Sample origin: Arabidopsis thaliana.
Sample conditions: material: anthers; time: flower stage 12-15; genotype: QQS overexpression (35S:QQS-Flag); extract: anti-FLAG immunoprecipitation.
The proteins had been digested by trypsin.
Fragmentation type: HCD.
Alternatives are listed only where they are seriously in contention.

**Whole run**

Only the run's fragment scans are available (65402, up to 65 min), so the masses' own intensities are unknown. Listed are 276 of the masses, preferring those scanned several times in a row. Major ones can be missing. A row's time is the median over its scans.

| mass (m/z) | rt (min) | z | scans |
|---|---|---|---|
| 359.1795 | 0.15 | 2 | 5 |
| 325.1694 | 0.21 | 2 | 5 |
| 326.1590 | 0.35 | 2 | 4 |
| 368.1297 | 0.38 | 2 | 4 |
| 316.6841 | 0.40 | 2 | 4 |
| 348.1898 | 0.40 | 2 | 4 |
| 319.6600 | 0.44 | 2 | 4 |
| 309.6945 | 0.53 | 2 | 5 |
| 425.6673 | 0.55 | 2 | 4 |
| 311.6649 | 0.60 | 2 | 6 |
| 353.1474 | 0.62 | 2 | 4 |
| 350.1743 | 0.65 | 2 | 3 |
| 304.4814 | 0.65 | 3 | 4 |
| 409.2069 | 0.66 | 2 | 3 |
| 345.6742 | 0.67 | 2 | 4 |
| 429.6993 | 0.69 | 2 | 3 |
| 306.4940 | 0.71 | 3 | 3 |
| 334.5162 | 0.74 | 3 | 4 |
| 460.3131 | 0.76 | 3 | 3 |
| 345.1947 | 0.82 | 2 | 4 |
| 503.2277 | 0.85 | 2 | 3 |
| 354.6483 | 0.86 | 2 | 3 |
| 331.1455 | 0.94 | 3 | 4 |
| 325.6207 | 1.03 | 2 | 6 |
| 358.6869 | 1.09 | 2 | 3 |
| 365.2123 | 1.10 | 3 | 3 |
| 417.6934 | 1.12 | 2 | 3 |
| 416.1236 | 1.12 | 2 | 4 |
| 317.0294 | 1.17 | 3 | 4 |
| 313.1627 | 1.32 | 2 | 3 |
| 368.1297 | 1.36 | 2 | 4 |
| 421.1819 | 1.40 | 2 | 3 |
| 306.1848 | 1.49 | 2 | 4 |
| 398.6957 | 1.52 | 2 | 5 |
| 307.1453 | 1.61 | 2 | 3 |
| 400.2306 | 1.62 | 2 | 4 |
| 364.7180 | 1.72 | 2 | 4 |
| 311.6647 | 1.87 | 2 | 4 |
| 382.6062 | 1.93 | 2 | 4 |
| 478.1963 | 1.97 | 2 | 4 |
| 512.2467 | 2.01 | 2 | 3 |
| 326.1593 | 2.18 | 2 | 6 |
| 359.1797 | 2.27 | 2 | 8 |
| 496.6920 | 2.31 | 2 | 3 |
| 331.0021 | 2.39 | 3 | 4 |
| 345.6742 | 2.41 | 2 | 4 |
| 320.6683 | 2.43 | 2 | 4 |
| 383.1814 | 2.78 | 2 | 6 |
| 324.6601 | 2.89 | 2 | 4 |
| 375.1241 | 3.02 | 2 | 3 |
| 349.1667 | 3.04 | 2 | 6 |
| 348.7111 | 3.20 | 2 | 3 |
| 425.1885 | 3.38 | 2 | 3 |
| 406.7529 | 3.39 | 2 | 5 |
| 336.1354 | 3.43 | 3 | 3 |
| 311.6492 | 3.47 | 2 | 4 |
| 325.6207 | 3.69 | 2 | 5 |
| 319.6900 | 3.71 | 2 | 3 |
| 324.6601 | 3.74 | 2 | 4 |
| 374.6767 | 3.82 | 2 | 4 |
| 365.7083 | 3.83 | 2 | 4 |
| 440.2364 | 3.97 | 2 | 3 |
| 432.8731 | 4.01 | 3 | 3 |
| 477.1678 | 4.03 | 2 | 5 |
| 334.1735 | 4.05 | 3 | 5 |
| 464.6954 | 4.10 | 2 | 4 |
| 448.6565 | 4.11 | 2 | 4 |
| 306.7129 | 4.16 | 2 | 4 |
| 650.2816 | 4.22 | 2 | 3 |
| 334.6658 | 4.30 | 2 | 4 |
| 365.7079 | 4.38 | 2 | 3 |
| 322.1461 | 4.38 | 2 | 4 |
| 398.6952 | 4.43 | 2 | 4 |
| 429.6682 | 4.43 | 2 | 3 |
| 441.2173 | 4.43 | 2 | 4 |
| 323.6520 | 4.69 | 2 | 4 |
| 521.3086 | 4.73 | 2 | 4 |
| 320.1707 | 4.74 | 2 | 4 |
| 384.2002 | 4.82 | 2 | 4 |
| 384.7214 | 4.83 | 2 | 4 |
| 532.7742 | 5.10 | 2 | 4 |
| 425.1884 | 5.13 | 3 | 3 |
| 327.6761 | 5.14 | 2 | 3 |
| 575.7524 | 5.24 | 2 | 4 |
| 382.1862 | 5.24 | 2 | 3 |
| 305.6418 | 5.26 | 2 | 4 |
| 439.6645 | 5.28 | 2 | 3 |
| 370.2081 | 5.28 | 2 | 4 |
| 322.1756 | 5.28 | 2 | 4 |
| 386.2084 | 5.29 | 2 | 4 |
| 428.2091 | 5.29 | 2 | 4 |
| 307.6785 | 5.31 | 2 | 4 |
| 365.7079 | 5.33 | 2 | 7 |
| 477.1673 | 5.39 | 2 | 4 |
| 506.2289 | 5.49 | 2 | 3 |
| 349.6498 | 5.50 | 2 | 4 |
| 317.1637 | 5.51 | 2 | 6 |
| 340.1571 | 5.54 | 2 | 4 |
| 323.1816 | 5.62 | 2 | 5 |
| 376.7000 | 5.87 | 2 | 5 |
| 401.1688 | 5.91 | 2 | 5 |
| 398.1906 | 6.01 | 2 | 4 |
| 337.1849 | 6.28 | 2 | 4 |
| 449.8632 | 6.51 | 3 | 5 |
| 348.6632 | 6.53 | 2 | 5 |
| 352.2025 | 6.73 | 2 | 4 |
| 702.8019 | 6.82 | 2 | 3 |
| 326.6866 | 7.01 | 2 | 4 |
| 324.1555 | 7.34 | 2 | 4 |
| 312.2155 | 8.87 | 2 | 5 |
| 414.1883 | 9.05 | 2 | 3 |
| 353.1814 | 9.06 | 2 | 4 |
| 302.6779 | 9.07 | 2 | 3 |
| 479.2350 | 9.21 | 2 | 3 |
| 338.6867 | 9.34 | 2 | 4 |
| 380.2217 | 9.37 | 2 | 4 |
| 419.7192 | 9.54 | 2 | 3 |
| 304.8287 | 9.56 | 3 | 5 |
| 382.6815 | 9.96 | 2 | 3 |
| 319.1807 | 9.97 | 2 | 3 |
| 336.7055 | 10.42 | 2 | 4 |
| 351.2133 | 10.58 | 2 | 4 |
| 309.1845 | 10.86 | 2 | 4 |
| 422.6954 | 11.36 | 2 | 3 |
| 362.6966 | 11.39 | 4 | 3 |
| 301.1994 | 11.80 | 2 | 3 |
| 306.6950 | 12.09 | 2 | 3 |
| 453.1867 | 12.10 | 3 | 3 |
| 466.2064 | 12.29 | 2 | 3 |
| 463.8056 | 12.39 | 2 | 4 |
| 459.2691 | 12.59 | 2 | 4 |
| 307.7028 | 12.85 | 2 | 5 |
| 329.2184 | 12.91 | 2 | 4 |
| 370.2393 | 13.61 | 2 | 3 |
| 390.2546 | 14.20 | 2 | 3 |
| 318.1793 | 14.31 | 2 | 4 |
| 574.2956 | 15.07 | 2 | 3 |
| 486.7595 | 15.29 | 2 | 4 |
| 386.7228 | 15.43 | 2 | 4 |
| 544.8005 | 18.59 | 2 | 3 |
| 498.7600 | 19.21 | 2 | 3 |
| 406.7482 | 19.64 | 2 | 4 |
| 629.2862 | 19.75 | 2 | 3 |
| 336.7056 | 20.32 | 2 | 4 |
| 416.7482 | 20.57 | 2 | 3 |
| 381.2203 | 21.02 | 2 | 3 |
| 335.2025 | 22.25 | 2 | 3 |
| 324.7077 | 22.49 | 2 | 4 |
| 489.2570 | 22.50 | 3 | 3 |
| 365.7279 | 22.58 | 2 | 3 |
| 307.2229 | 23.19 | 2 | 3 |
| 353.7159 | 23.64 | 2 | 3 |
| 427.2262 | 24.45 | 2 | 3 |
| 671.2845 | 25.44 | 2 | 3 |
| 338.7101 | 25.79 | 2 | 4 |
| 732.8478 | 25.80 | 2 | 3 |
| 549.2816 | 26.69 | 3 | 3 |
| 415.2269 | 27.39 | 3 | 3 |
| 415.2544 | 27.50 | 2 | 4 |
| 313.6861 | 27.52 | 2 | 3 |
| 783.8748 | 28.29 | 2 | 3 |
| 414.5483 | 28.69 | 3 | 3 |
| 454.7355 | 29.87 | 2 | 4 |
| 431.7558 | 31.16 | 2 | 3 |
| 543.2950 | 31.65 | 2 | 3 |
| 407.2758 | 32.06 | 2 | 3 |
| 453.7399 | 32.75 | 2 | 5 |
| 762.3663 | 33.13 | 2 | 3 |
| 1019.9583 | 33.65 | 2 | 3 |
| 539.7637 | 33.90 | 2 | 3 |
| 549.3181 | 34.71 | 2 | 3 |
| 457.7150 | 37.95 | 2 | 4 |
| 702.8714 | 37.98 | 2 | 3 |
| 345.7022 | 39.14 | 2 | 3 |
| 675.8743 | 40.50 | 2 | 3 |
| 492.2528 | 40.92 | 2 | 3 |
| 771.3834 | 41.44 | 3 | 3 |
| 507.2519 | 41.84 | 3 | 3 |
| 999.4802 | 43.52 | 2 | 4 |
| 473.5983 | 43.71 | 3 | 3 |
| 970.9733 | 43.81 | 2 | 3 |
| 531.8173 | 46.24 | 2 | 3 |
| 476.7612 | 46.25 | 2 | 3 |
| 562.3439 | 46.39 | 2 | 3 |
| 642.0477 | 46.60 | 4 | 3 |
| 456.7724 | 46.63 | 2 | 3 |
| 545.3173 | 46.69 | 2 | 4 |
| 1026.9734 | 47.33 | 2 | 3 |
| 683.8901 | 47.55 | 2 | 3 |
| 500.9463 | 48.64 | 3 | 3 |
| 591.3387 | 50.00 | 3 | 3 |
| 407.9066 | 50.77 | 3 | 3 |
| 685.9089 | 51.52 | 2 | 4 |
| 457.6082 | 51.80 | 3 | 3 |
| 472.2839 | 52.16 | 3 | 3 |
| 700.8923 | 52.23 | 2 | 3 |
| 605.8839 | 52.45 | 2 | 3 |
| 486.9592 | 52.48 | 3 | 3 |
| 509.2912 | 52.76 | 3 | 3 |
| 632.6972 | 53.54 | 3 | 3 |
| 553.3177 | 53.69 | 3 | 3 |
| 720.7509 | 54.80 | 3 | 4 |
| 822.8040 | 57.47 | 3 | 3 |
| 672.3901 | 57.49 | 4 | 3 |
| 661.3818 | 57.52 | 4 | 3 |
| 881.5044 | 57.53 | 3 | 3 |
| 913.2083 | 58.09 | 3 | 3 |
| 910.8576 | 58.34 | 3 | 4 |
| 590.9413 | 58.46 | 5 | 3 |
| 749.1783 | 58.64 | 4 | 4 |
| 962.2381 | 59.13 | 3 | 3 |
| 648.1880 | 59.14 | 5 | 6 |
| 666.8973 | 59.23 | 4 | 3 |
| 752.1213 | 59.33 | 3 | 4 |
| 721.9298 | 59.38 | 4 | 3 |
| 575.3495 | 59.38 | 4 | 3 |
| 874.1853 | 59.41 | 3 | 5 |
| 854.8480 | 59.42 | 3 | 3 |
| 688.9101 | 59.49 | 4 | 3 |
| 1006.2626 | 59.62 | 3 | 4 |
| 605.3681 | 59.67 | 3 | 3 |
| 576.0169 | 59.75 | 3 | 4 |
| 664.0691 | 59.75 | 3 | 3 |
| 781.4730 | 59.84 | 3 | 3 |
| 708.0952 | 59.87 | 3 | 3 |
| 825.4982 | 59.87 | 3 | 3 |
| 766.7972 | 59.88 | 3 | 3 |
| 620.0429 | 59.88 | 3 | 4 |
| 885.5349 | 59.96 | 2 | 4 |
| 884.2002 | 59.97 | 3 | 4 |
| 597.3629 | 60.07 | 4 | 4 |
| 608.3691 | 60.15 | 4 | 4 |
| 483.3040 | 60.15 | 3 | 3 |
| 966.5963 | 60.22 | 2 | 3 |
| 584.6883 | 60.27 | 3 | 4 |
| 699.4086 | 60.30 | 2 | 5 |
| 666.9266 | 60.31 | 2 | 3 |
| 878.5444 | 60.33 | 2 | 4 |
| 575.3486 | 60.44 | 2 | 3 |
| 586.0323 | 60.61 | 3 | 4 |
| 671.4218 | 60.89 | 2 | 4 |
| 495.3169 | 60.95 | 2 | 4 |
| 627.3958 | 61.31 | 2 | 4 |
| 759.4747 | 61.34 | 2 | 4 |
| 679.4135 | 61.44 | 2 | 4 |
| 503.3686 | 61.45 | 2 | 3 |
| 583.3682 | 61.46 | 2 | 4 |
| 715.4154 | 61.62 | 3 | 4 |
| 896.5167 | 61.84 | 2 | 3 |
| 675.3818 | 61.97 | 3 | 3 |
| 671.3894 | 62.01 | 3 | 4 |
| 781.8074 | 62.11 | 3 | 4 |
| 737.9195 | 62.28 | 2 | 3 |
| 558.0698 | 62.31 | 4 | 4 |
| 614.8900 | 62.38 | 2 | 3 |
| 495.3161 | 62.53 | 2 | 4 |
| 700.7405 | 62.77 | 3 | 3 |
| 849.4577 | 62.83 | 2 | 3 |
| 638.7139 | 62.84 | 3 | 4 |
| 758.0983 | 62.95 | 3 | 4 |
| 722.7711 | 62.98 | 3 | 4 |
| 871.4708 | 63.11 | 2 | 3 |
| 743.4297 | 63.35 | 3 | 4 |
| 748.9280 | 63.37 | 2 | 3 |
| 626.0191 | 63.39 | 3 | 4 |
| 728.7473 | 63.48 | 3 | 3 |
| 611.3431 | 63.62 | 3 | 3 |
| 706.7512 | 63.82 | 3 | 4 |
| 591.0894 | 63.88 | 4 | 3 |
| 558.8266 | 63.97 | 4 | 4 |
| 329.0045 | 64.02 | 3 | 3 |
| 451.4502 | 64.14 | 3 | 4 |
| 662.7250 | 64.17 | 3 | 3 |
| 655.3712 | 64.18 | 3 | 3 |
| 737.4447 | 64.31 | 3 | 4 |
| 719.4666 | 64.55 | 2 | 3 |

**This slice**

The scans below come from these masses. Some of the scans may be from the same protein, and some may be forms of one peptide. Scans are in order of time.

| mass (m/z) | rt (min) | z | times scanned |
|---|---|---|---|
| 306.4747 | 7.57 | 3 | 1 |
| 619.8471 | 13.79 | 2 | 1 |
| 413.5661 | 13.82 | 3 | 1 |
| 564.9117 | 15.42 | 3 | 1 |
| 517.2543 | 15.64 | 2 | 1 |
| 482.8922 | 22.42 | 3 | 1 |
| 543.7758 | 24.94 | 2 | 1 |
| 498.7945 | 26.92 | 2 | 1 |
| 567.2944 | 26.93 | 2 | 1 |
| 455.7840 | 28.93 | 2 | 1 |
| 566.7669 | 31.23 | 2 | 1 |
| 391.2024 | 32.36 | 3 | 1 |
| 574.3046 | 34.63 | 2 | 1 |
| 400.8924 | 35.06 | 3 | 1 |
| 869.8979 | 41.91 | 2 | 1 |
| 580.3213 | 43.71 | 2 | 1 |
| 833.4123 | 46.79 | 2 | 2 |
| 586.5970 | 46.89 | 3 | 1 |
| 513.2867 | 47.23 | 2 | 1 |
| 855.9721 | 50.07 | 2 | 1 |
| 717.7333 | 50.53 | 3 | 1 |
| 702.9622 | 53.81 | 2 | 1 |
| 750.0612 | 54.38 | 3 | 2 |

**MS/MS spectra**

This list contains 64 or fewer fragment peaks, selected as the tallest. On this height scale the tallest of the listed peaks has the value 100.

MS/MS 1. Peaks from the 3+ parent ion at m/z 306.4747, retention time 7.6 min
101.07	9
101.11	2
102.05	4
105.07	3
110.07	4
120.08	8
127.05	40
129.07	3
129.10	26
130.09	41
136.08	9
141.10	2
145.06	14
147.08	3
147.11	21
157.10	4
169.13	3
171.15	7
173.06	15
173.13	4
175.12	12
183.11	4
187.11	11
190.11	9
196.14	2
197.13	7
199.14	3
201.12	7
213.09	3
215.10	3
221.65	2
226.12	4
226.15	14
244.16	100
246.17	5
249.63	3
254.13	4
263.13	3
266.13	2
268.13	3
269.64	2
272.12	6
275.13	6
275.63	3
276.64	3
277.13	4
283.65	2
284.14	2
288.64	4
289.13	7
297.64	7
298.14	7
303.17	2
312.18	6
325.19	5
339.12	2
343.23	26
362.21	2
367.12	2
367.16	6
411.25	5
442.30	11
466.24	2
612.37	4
Sequence: YDTPEHR
Conf.: good
Assigned peaks:
y1: 175.12
y2: 312.18
y4²⁺: 269.64
imm E: 102.05
imm H: 110.07
imm Y: 136.08

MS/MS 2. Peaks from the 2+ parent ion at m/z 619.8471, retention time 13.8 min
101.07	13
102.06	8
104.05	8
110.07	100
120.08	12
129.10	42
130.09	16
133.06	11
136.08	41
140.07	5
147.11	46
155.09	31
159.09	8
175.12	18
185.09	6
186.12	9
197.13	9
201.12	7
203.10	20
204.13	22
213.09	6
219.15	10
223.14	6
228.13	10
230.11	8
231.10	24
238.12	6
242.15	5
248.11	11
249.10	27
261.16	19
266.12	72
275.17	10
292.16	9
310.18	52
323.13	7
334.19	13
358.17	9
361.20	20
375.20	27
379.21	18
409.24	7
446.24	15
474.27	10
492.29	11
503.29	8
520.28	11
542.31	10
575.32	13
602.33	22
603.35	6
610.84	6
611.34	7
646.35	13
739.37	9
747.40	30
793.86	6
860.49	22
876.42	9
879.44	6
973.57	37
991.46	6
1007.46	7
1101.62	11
Sequence: HQLITATVNGGK
Conf.: firm
Assigned peaks:
y1: 147.11
y2: 204.13
y3: 261.16
y4: 375.20
y5: 474.27
y6: 575.32
y7: 646.35
y8: 747.40
y9: 860.49
y10: 973.57
y11: 1101.62
b2: 266.12
b3: 379.21
b4: 492.29
y1-H2O: 129.10
y1-NH3: 130.09
y2-H2O: 186.12
y4-NH3: 358.17
y11-H2O²⁺: 542.31
b2-H2O: 248.11
b2-NH3: 249.10
b3-H2O: 361.20
precursor-H2O²⁺: 610.84
internal TV: 201.12
internal QL: 242.15
imm Q: 101.07
imm H: 110.07

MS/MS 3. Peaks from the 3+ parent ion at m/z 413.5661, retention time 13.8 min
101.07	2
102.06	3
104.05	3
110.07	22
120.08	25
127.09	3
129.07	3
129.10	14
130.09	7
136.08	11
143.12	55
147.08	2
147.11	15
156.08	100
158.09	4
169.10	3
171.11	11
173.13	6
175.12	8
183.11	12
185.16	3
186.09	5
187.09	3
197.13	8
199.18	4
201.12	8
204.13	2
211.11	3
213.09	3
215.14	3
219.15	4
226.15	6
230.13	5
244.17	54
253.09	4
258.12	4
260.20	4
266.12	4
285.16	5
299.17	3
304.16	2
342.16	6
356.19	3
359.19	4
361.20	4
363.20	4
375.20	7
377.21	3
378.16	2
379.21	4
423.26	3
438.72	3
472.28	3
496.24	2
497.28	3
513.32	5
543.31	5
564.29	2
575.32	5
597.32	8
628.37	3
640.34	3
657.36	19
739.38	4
The same neutral mass as scan 2, in a different charge state and at about the same time. The peaks in common include scan 2's b2, b3, y1, y2, y4 and y6.
Sequence: HQLITATVNGGK
Conf.: good
Assigned peaks:
y1: 147.11
y2: 204.13
y4: 375.20
y6: 575.32
b2: 266.12
b3: 379.21
y1-H2O: 129.10
y1-NH3: 130.09
b3-H2O: 361.20
imm Q: 101.07
imm H: 110.07

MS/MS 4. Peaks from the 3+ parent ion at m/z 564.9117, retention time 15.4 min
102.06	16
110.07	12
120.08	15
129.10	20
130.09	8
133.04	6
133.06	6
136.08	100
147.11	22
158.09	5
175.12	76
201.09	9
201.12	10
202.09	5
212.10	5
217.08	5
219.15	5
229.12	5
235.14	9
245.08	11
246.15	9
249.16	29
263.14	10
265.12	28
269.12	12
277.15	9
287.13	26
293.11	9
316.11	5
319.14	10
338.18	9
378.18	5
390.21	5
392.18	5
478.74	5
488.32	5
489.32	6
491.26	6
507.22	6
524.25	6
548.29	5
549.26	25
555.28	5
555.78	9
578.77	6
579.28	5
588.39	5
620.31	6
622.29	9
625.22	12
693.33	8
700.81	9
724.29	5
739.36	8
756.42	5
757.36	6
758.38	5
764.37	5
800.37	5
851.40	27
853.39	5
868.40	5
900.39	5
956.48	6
Sequence: YEDEAEAQHLEC(cam)AK
Conf.: firm
Assigned peaks:
y1: 147.11
y3: 378.18
y4: 507.22
y5: 620.31
y6: 757.36
y10²⁺: 578.77
y12²⁺: 700.81
b2: 293.11
y1-H2O: 129.10
y1-NH3: 130.09
y2-NH3: 201.12
y6-H2O: 739.36
y7-NH3: 868.40
a2: 265.12
internal DEA: 316.11
imm E: 102.06
imm H: 110.07
imm C(cam): 133.04
imm Y: 136.08

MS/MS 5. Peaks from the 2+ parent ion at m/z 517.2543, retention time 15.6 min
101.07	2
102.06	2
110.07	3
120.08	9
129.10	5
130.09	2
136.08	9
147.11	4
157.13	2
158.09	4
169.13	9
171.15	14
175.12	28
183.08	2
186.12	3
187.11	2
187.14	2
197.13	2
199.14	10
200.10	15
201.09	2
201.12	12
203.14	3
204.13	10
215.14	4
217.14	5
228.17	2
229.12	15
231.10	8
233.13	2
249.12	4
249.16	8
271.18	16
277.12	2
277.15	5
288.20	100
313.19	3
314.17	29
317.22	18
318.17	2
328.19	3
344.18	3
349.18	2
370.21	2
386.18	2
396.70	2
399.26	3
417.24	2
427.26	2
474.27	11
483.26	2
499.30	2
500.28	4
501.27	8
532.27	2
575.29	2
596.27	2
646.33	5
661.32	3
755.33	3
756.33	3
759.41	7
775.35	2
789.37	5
Sequence: LMQEDEIR
Conf.: good
Assigned peaks:
y1: 175.12
y2: 288.20
y3: 417.24
y4: 532.27
y5: 661.32
y6: 789.37
y1-NH3: 158.09
y2-NH3: 271.18
y6-H2O²⁺: 386.18
a2: 217.14
imm Q: 101.07
imm E: 102.06

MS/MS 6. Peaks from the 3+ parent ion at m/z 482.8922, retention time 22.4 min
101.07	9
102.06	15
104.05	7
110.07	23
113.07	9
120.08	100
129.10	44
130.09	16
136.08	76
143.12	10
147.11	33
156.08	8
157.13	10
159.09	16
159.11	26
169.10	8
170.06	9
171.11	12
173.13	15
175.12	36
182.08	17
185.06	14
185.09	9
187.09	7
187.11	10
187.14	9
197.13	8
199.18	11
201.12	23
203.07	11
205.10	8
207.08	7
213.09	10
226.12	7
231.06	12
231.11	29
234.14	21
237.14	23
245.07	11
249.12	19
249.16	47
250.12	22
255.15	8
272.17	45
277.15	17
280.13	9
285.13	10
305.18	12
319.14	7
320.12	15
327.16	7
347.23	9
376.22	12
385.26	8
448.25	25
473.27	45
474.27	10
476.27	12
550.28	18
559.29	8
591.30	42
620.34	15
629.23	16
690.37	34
Sequence: DDFHNPTFPAGTK
Conf.: firm
Assigned peaks:
y1: 147.11
y3: 305.18
y4: 376.22
y5: 473.27
y5²⁺: 237.14
y6: 620.34
b2: 231.06
b5: 629.23
y1-H2O: 129.10
y1-NH3: 130.09
a2: 203.07
internal PAG: 226.12
internal PAGT: 327.16
imm H: 110.07
imm F: 120.08

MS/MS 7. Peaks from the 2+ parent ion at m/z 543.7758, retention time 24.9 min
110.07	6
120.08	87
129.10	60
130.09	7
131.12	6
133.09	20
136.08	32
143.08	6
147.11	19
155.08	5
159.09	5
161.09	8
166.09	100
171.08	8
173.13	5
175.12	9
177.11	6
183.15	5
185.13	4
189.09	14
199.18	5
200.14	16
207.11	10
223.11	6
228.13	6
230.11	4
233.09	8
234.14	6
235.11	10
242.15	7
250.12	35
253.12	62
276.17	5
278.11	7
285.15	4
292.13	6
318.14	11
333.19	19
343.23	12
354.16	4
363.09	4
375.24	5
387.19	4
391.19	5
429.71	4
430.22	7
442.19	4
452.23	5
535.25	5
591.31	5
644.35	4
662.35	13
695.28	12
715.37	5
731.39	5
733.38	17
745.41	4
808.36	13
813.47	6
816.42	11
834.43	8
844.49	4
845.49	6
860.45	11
Sequence: KFVESAATSF
Conf.: firm
Assigned peaks:
y1: 166.09
y2: 253.12
y3: 354.16
b2: 276.17
b3: 375.24
b5: 591.31
b6: 662.35
b7: 733.38
b8: 834.43
y2-H2O: 235.11
b7-H2O: 715.37
b8-H2O: 816.42
b9-H2O²⁺: 452.23
internal AA: 143.08
internal TS-CO: 161.09
internal TS-H2O: 171.08
internal TS: 189.09
internal SAA: 230.11
imm F: 120.08

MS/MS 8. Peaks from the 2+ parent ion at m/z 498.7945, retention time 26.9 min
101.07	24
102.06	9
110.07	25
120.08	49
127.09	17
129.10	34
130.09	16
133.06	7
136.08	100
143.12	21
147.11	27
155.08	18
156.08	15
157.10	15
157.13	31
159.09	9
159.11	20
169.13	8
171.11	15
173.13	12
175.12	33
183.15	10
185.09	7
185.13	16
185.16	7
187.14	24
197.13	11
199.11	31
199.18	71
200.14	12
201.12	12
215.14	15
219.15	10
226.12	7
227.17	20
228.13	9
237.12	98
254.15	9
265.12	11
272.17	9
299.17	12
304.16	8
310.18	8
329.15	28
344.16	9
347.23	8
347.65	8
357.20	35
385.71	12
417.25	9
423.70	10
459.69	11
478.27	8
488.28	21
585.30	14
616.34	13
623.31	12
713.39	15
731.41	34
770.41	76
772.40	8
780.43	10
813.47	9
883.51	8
Sequence: LLGPQALER
Conf.: fair
Alternatives: ILGPQALER (speculative)
The I/L forms fit the peaks equally well.
Assigned peaks for the leading candidate:
y1: 175.12
y2: 304.16
y3: 417.25
y4: 488.28
y5: 616.34
y6: 713.39
y6²⁺: 357.20
y7: 770.41
y7²⁺: 385.71
b2: 227.17
a2: 199.18
imm Q: 101.07
imm E: 102.06

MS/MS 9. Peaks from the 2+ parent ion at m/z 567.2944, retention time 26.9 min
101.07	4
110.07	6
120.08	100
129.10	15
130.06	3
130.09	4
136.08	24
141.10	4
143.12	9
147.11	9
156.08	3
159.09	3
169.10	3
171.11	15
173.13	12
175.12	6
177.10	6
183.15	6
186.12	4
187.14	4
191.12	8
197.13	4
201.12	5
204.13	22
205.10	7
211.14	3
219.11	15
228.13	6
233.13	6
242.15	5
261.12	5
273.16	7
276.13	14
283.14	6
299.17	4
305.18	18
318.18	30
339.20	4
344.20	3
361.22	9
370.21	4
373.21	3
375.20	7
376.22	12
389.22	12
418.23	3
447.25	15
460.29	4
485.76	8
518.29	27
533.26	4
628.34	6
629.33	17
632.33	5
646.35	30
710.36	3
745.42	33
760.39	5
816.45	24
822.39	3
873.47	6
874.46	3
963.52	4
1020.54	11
Sequence: YPLQVDVDGK
Conf.: firm
Assigned peaks:
y1: 147.11
y2: 204.13
y4: 418.23
y5: 533.26
y6: 632.33
y7: 760.39
y8: 873.47
y9²⁺: 485.76
b2: 261.12
y1-H2O: 129.10
y1-NH3: 130.09
y2-H2O: 186.12
a2: 233.13
imm Q: 101.07
imm Y: 136.08

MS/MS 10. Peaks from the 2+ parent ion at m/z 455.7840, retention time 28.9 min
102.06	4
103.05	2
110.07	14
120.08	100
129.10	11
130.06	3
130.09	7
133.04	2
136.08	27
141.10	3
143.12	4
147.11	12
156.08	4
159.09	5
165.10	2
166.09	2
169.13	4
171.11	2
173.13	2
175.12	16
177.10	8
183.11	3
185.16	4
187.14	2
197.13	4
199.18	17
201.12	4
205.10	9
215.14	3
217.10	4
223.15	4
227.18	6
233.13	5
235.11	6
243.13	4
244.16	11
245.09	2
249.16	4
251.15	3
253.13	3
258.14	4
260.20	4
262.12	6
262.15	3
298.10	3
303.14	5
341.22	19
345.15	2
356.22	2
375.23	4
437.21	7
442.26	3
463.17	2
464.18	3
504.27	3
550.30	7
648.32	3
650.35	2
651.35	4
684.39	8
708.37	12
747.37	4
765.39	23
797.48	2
Sequence: LLEITPPK
Conf.: firm
Assigned peaks:
y1: 147.11
y2: 244.16
y3: 341.22
y4: 442.26
y6: 684.39
y7: 797.48
b2: 227.18
b3: 356.22
y1-H2O: 129.10
y1-NH3: 130.09
a2: 199.18
imm E: 102.06
Probable co-eluting peptide: FGGTIFDR (2+, m/z 456.73): y1 175.12, b2 205.10, b3 262.12, y3 437.21, y4 550.30, y5 651.35, y6 708.37, y7 765.39

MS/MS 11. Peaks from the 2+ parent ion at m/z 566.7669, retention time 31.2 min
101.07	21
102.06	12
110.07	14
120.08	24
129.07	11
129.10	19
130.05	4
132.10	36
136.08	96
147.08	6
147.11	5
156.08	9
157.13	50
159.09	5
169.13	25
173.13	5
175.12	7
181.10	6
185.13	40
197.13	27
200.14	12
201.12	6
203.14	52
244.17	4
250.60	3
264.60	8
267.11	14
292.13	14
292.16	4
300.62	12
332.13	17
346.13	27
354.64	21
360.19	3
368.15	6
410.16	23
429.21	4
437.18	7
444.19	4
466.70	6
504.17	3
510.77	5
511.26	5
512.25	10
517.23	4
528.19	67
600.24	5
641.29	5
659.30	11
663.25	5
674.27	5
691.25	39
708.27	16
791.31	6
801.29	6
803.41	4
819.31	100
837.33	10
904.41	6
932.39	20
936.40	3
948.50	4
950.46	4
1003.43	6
Sequence: unknown

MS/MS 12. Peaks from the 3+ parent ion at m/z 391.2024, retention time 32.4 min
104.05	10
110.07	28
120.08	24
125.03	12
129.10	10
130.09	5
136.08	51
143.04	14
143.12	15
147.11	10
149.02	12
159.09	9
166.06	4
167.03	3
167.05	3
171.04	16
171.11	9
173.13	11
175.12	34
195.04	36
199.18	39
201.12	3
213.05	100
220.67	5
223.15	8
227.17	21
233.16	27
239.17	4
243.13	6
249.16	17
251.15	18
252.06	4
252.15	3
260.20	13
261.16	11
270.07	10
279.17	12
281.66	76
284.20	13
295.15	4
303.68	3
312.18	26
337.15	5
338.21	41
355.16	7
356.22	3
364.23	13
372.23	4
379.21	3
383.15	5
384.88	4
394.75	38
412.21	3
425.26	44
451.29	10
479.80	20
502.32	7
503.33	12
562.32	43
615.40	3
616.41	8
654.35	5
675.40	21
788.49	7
Sequence: MSLWAEHLGK
Conf.: tentative
Assigned peaks:
y1: 147.11
y6: 654.35
y1-H2O: 129.10
y1-NH3: 130.09
y7-NH3²⁺: 412.21
imm M: 104.05
imm H: 110.07
imm W: 159.09

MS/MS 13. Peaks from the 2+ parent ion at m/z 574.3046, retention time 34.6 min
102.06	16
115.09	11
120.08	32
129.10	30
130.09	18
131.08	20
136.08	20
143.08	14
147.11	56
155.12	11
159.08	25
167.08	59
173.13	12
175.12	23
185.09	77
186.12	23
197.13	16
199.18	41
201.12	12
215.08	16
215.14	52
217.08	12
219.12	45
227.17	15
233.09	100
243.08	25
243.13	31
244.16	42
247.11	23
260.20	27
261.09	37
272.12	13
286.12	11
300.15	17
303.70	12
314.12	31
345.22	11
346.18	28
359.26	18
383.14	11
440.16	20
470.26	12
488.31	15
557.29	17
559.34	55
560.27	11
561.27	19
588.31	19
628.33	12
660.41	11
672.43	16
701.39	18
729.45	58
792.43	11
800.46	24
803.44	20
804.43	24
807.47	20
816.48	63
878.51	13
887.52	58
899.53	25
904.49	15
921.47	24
Sequence: EMASGLAEVIK
Conf.: firm
Assigned peaks:
y1: 147.11
y2: 260.20
y3: 359.26
y4: 488.31
y5: 559.34
y6: 672.43
y7: 729.45
y8: 816.48
y9: 887.52
b2: 261.09
y1-H2O: 129.10
y1-NH3: 130.09
b2-H2O: 243.08
b3-H2O: 314.12
a1: 102.06
a2: 233.09
internal AEV: 300.15

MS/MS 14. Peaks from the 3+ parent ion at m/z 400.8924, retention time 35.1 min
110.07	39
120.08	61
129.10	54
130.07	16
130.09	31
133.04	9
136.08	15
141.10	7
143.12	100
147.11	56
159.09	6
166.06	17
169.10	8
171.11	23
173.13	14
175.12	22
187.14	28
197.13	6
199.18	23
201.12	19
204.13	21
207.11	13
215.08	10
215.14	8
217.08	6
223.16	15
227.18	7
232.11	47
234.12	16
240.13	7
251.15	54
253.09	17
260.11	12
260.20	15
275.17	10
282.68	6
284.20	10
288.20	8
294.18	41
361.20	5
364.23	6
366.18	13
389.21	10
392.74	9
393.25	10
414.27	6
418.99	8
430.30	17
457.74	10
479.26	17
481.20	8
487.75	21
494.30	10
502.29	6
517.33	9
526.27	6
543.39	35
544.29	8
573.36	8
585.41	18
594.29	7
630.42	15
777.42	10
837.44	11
Sequence: ILHDLDTVFK
Conf.: firm
Assigned peaks:
y1: 147.11
y2: 294.18
y3: 393.25
y3²⁺: 197.13
y4: 494.30
y7: 837.44
y8²⁺: 487.75
y9²⁺: 544.29
b2: 227.18
b3: 364.23
b4: 479.26
b4²⁺: 240.13
y1-H2O: 129.10
y1-NH3: 130.09
a2: 199.18
internal LHD: 366.18
internal HDLD: 481.20
imm H: 110.07
imm F: 120.08

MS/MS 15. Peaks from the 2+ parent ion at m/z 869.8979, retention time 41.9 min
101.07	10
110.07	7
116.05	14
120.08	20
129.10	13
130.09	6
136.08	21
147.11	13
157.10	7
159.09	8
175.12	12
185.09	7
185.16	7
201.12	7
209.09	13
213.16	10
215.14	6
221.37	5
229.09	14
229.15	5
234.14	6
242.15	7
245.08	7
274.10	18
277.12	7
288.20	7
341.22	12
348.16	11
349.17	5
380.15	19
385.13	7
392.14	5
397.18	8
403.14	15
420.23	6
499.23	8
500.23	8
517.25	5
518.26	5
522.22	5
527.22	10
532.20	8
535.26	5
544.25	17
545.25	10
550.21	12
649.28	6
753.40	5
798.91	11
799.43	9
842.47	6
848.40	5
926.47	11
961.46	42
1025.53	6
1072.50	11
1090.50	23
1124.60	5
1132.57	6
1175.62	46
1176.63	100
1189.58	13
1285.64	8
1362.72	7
Sequence: TGDEFVEPSDLEC(cam)LK
Conf.: firm
Assigned peaks:
y1: 147.11
y3: 420.23
y8: 961.46
y9: 1090.50
y10: 1189.58
b3: 274.10
b4: 403.14
b5: 550.21
b6: 649.28
y1-H2O: 129.10
y1-NH3: 130.09
y9-H2O: 1072.50
b4-H2O: 385.13
b5-H2O: 532.20
a5: 522.22
internal DEF: 392.14
imm F: 120.08

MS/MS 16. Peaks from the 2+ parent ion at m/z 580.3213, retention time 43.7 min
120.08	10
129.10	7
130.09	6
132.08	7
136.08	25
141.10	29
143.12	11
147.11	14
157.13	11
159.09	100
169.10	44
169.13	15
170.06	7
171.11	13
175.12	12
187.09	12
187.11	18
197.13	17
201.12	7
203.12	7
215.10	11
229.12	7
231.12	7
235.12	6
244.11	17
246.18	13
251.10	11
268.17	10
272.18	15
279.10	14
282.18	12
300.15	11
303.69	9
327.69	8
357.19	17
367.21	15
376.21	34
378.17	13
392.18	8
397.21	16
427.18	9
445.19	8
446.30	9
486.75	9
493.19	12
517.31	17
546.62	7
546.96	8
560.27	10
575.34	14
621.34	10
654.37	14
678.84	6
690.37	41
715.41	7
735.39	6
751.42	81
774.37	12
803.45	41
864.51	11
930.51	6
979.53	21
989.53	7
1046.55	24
Sequence: LGWIDESIVK
Conf.: firm
Assigned peaks:
y1: 147.11
y2: 246.18
y4: 446.30
y5: 575.34
y6: 690.37
y7: 803.45
y8: 989.53
y9: 1046.55
b2: 171.11
b3: 357.19
y1-H2O: 129.10
y1-NH3: 130.09
y8-NH3²⁺: 486.75
a2: 143.12
internal IDES: 445.19
imm W: 159.09
Probable co-eluting peptide: VPALDYVDIPHTQIR (3+, m/z 579.65): y1 175.12, b2 197.13, b3 268.17, y4 517.31, y5 654.37, y6 751.42, y7 864.51, y8 979.53

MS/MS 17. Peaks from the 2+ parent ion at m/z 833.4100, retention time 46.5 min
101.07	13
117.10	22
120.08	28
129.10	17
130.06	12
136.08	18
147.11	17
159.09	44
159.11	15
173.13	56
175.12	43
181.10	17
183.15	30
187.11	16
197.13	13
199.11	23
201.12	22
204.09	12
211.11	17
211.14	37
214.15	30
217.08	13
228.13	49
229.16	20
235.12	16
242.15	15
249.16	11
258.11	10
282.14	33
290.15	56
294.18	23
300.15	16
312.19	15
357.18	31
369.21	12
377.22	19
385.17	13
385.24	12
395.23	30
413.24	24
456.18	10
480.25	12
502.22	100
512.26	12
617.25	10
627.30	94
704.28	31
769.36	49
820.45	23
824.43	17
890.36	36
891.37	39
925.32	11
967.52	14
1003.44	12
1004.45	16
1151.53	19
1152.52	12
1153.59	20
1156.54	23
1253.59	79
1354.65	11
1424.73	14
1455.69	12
Sequence: LPTTPPESMTVSMFK
Conf.: good
Assigned peaks:
y1: 147.11
y2: 294.18
y10: 1156.54
y11: 1253.59
y11²⁺: 627.30
y13: 1455.69
b2: 211.14
b3: 312.19
b4: 413.24
y1-H2O: 129.10
b4-H2O: 395.23
a2: 183.15
a4: 385.24
internal PTT-H2O: 282.14
internal PTT: 300.15
imm F: 120.08

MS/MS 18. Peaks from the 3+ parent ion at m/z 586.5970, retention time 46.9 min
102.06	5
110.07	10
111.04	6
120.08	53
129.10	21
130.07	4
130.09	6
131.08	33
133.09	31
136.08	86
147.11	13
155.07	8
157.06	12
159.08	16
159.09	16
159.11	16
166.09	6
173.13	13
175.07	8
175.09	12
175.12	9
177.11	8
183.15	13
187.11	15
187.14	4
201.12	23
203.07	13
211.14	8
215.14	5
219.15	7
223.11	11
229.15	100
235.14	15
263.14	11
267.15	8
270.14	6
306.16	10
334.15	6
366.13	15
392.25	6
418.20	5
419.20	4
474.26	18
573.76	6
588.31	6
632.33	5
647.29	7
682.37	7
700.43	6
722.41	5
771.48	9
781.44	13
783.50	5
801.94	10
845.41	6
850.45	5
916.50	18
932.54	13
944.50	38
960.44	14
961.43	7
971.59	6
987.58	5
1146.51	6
Sequence: SDYVFWDSFHPTEK
Conf.: firm
Assigned peaks:
y1: 147.11
y4: 474.26
y5²⁺: 306.16
y7: 845.41
y8: 960.44
y9: 1146.51
y9²⁺: 573.76
y10²⁺: 647.29
b2: 203.07
b3: 366.13
y1-H2O: 129.10
y1-NH3: 130.09
a2: 175.07
imm E: 102.06
imm H: 110.07
imm F: 120.08
imm Y: 136.08
imm W: 159.09

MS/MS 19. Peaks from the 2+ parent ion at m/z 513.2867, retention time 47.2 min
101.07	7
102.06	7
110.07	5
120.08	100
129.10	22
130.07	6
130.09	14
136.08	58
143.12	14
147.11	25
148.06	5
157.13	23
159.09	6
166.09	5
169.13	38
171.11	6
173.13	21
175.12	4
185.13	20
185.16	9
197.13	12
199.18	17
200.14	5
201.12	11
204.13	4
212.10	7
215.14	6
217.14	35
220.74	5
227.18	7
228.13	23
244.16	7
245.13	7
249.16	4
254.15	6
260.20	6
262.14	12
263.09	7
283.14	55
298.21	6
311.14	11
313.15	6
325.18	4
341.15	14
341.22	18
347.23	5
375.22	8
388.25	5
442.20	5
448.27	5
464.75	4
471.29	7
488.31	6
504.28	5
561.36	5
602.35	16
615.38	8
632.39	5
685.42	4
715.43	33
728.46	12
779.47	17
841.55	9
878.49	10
Sequence: FYINLLDK
Conf.: fair
Alternatives: FYLNLLDK (speculative)
The I/L forms fit the peaks equally well.
Assigned peaks for the leading candidate:
y1: 147.11
y2: 262.14
y3: 375.22
y4: 488.31
y5: 602.35
y6: 715.43
y7: 878.49
b2: 311.14
y1-H2O: 129.10
y1-NH3: 130.09
a2: 283.14
precursor-H2O²⁺: 504.28
internal LL-CO: 199.18
internal IN-CO: 200.14
internal LL: 227.18
internal IN: 228.13
internal INL: 341.22
imm F: 120.08
imm Y: 136.08
Probable co-eluting peptide: IMFALTSIK (2+, m/z 512.30): b2 245.13, y2 260.20, y3 347.23, y4 448.27, y5 561.36, y6 632.39, y7 779.47

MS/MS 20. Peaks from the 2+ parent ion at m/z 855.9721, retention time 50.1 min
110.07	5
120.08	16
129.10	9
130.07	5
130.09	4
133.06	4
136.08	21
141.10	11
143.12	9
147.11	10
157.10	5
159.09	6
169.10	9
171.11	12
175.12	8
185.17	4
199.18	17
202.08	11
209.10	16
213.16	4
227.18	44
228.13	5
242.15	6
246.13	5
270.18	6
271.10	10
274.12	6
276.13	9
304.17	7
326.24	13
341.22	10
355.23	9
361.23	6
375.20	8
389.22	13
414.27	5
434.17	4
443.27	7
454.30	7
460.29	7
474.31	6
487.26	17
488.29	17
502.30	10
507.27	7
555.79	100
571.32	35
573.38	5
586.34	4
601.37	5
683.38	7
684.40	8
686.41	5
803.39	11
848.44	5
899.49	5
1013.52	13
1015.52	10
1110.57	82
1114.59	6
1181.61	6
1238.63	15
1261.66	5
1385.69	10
Sequence: ILVFGAPPIGC(cam)VPSQR
Conf.: firm
Assigned peaks:
y1: 175.12
y4: 487.26
y5: 586.34
y7: 803.39
y9: 1013.52
y9²⁺: 507.27
y10: 1110.57
y10²⁺: 555.79
y11: 1181.61
y12: 1238.63
y13: 1385.69
b2: 227.18
b3: 326.24
b6: 601.37
a2: 199.18
a6: 573.38
internal AP-CO: 141.10
internal IG-CO: 143.12
internal AP: 169.10
internal IG: 171.11
internal LV-CO: 185.17
internal LV: 213.16
internal FGA: 276.13
internal VFG: 304.17
internal VFGA: 375.20
imm F: 120.08

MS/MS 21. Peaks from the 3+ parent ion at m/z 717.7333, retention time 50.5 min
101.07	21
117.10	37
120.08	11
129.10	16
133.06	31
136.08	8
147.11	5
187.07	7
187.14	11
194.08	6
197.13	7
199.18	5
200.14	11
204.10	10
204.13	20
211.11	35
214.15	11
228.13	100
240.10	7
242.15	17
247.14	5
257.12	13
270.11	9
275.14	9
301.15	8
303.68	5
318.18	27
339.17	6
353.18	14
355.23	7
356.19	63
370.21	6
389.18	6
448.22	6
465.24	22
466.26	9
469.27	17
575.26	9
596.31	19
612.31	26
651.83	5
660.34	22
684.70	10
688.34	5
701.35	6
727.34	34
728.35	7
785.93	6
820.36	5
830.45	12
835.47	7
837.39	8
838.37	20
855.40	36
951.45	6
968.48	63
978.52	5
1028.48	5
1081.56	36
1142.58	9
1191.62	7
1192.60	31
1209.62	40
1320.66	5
Sequence: VPGDIVAEELGIKPNIPAYR
Conf.: tentative
Assigned peaks:
y7: 830.45
y14²⁺: 785.93
y15²⁺: 835.47
y19³⁺: 684.70
b2: 197.13
imm Y: 136.08

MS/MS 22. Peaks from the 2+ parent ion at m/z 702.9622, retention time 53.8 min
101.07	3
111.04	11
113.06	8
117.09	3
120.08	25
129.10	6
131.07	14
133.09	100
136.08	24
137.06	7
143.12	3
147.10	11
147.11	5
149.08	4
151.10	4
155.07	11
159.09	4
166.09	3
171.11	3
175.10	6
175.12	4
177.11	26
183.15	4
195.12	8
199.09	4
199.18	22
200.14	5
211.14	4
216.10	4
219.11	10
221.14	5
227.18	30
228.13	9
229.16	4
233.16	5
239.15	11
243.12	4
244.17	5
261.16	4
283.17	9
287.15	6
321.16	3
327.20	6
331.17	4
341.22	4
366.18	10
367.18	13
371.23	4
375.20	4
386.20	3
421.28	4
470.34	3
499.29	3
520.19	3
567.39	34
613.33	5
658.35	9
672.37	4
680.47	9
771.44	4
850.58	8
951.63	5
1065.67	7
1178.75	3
Sequence: LLINTGILPPLIK
Conf.: firm
Assigned peaks:
y1: 147.11
y4: 470.34
y5: 567.39
y6: 680.47
y8: 850.58
y9: 951.63
y10: 1065.67
y11: 1178.75
b2: 227.18
y1-H2O: 129.10
a2: 199.18
internal LIN: 341.22
internal INTG: 386.20
internal ILPP: 421.28

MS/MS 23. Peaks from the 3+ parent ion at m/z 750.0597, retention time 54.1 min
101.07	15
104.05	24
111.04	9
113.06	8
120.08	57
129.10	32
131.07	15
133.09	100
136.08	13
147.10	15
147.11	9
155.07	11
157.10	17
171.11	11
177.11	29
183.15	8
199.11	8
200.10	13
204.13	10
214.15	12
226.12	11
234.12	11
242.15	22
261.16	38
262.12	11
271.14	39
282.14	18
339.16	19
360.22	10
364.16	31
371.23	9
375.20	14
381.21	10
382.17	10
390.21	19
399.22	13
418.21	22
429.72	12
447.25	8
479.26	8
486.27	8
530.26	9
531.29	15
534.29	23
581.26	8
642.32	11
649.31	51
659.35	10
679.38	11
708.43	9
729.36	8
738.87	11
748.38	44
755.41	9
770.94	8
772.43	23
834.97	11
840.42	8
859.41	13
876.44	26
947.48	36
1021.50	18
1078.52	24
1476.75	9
Sequence: GVNFIQIPTTVMAQVDSSVGGK
Conf.: firm
Assigned peaks:
y1: 147.11
y2: 204.13
y3: 261.16
y4: 360.22
y5: 447.25
y6: 534.29
y7: 649.31
y8: 748.38
y9: 876.44
y10: 947.48
y11: 1078.52
y15: 1476.75
y15²⁺: 738.87
b2: 157.10
b3: 271.14
b4: 418.21
b5: 531.29
b6: 659.35
b7: 772.43
y9-NH3: 859.41
y9-H2O²⁺: 429.72
b6-NH3: 642.32
b7-NH3: 755.41
a2: 129.10
a4: 390.21
internal AQ: 200.10
internal IQ-CO: 214.15
internal NF-CO: 234.12
internal IQ: 242.15
internal NF: 262.12
internal NFI: 375.20
internal PTTV: 399.22
imm Q: 101.07
imm M: 104.05
imm F: 120.08

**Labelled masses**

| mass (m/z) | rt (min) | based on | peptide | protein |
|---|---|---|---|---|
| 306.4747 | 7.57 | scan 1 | YDTPEHR | PLDDELTA |
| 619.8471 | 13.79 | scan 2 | HQLITATVNGGK | PSBP1 (or a close relative) |
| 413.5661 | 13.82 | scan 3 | HQLITATVNGGK | PSBP1 (or a close relative) |
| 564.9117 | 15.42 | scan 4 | YEDEAEAQHLEC(cam)AK | PLDDELTA |
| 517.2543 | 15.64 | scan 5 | LMQEDEIR | hypothetical protein (A0A7G2EP43) |
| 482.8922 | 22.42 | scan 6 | DDFHNPTFPAGTK | PLDDELTA |
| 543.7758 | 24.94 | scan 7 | KFVESAATSF | PSBP1 |
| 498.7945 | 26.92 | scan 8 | LLGPQALER (I or L uncertain) | hypothetical protein (A0A7G2EP43) |
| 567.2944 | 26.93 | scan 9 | YPLQVDVDGK | PLDDELTA |
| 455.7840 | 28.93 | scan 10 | LLEITPPK | THO1 |
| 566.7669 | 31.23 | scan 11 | unlabelled | - |
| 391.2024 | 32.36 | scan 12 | MSLWAEHLGK (only a guess) | PLDDELTA, if the peptide is right |
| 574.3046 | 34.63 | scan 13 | EMASGLAEVIK | DHQS |
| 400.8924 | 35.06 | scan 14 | ILHDLDTVFK | PLDDELTA |
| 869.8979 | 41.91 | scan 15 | TGDEFVEPSDLEC(cam)LK | PLDDELTA |
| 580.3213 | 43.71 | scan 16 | LGWIDESIVK | DHQS |
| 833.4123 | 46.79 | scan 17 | LPTTPPESMTVSMFK | DHQS |
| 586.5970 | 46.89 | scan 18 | SDYVFWDSFHPTEK | EXL1 |
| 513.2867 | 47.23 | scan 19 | FYINLLDK (I or L uncertain) | hypothetical protein (A0A7G2EP43) |
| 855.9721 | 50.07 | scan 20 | ILVFGAPPIGC(cam)VPSQR | EXL1 |
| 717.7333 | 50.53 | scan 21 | VPGDIVAEELGIKPNIPAYR (uncertain) | EXL1, if the peptide is right |
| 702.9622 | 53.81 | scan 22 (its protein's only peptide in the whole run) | LLINTGILPPLIK | PUB43 (rests on one peptide) |
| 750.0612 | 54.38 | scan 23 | GVNFIQIPTTVMAQVDSSVGGK | DHQS |

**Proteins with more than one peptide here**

- Scans 1, 4, 6, 9, 14 and 15: 6 peptides of Phospholipase D delta (PLDDELTA, Q9C5Y0). These scans cover residues 404-433, 547-560, 786-800 and 828-837 of its 868 residues. Scan 12 may belong here too.
- Scans 2, 3 and 7: 2 peptides of Oxygen-evolving enhancer protein 2-1, chloroplastic (PSBP1, Q42029). These scans cover residues 221-232 and 251-260 of its 263 residues. 1 of the peptides could also come from a close relative.
- Scans 5, 8 and 19: 3 peptides of hypothetical protein (AT9943_LOCUS11542, A0A7G2EP43). These scans cover residues 730-738, 750-757 and 1016-1023 of its 1098 residues.
- Scans 13, 16, 17 and 23: 4 peptides of 3-dehydroquinate synthase, chloroplastic (DHQS, Q8VYV7). These scans cover residues 200-221, 256-266, 361-370 and 381-395 of its 442 residues.
- Scans 18 and 20: 2 peptides of GDSL esterase/lipase EXL1 (EXL1, Q94CH8). These scans cover residues 236-251 and 344-357 of its 375 residues. Scan 21 may belong here too.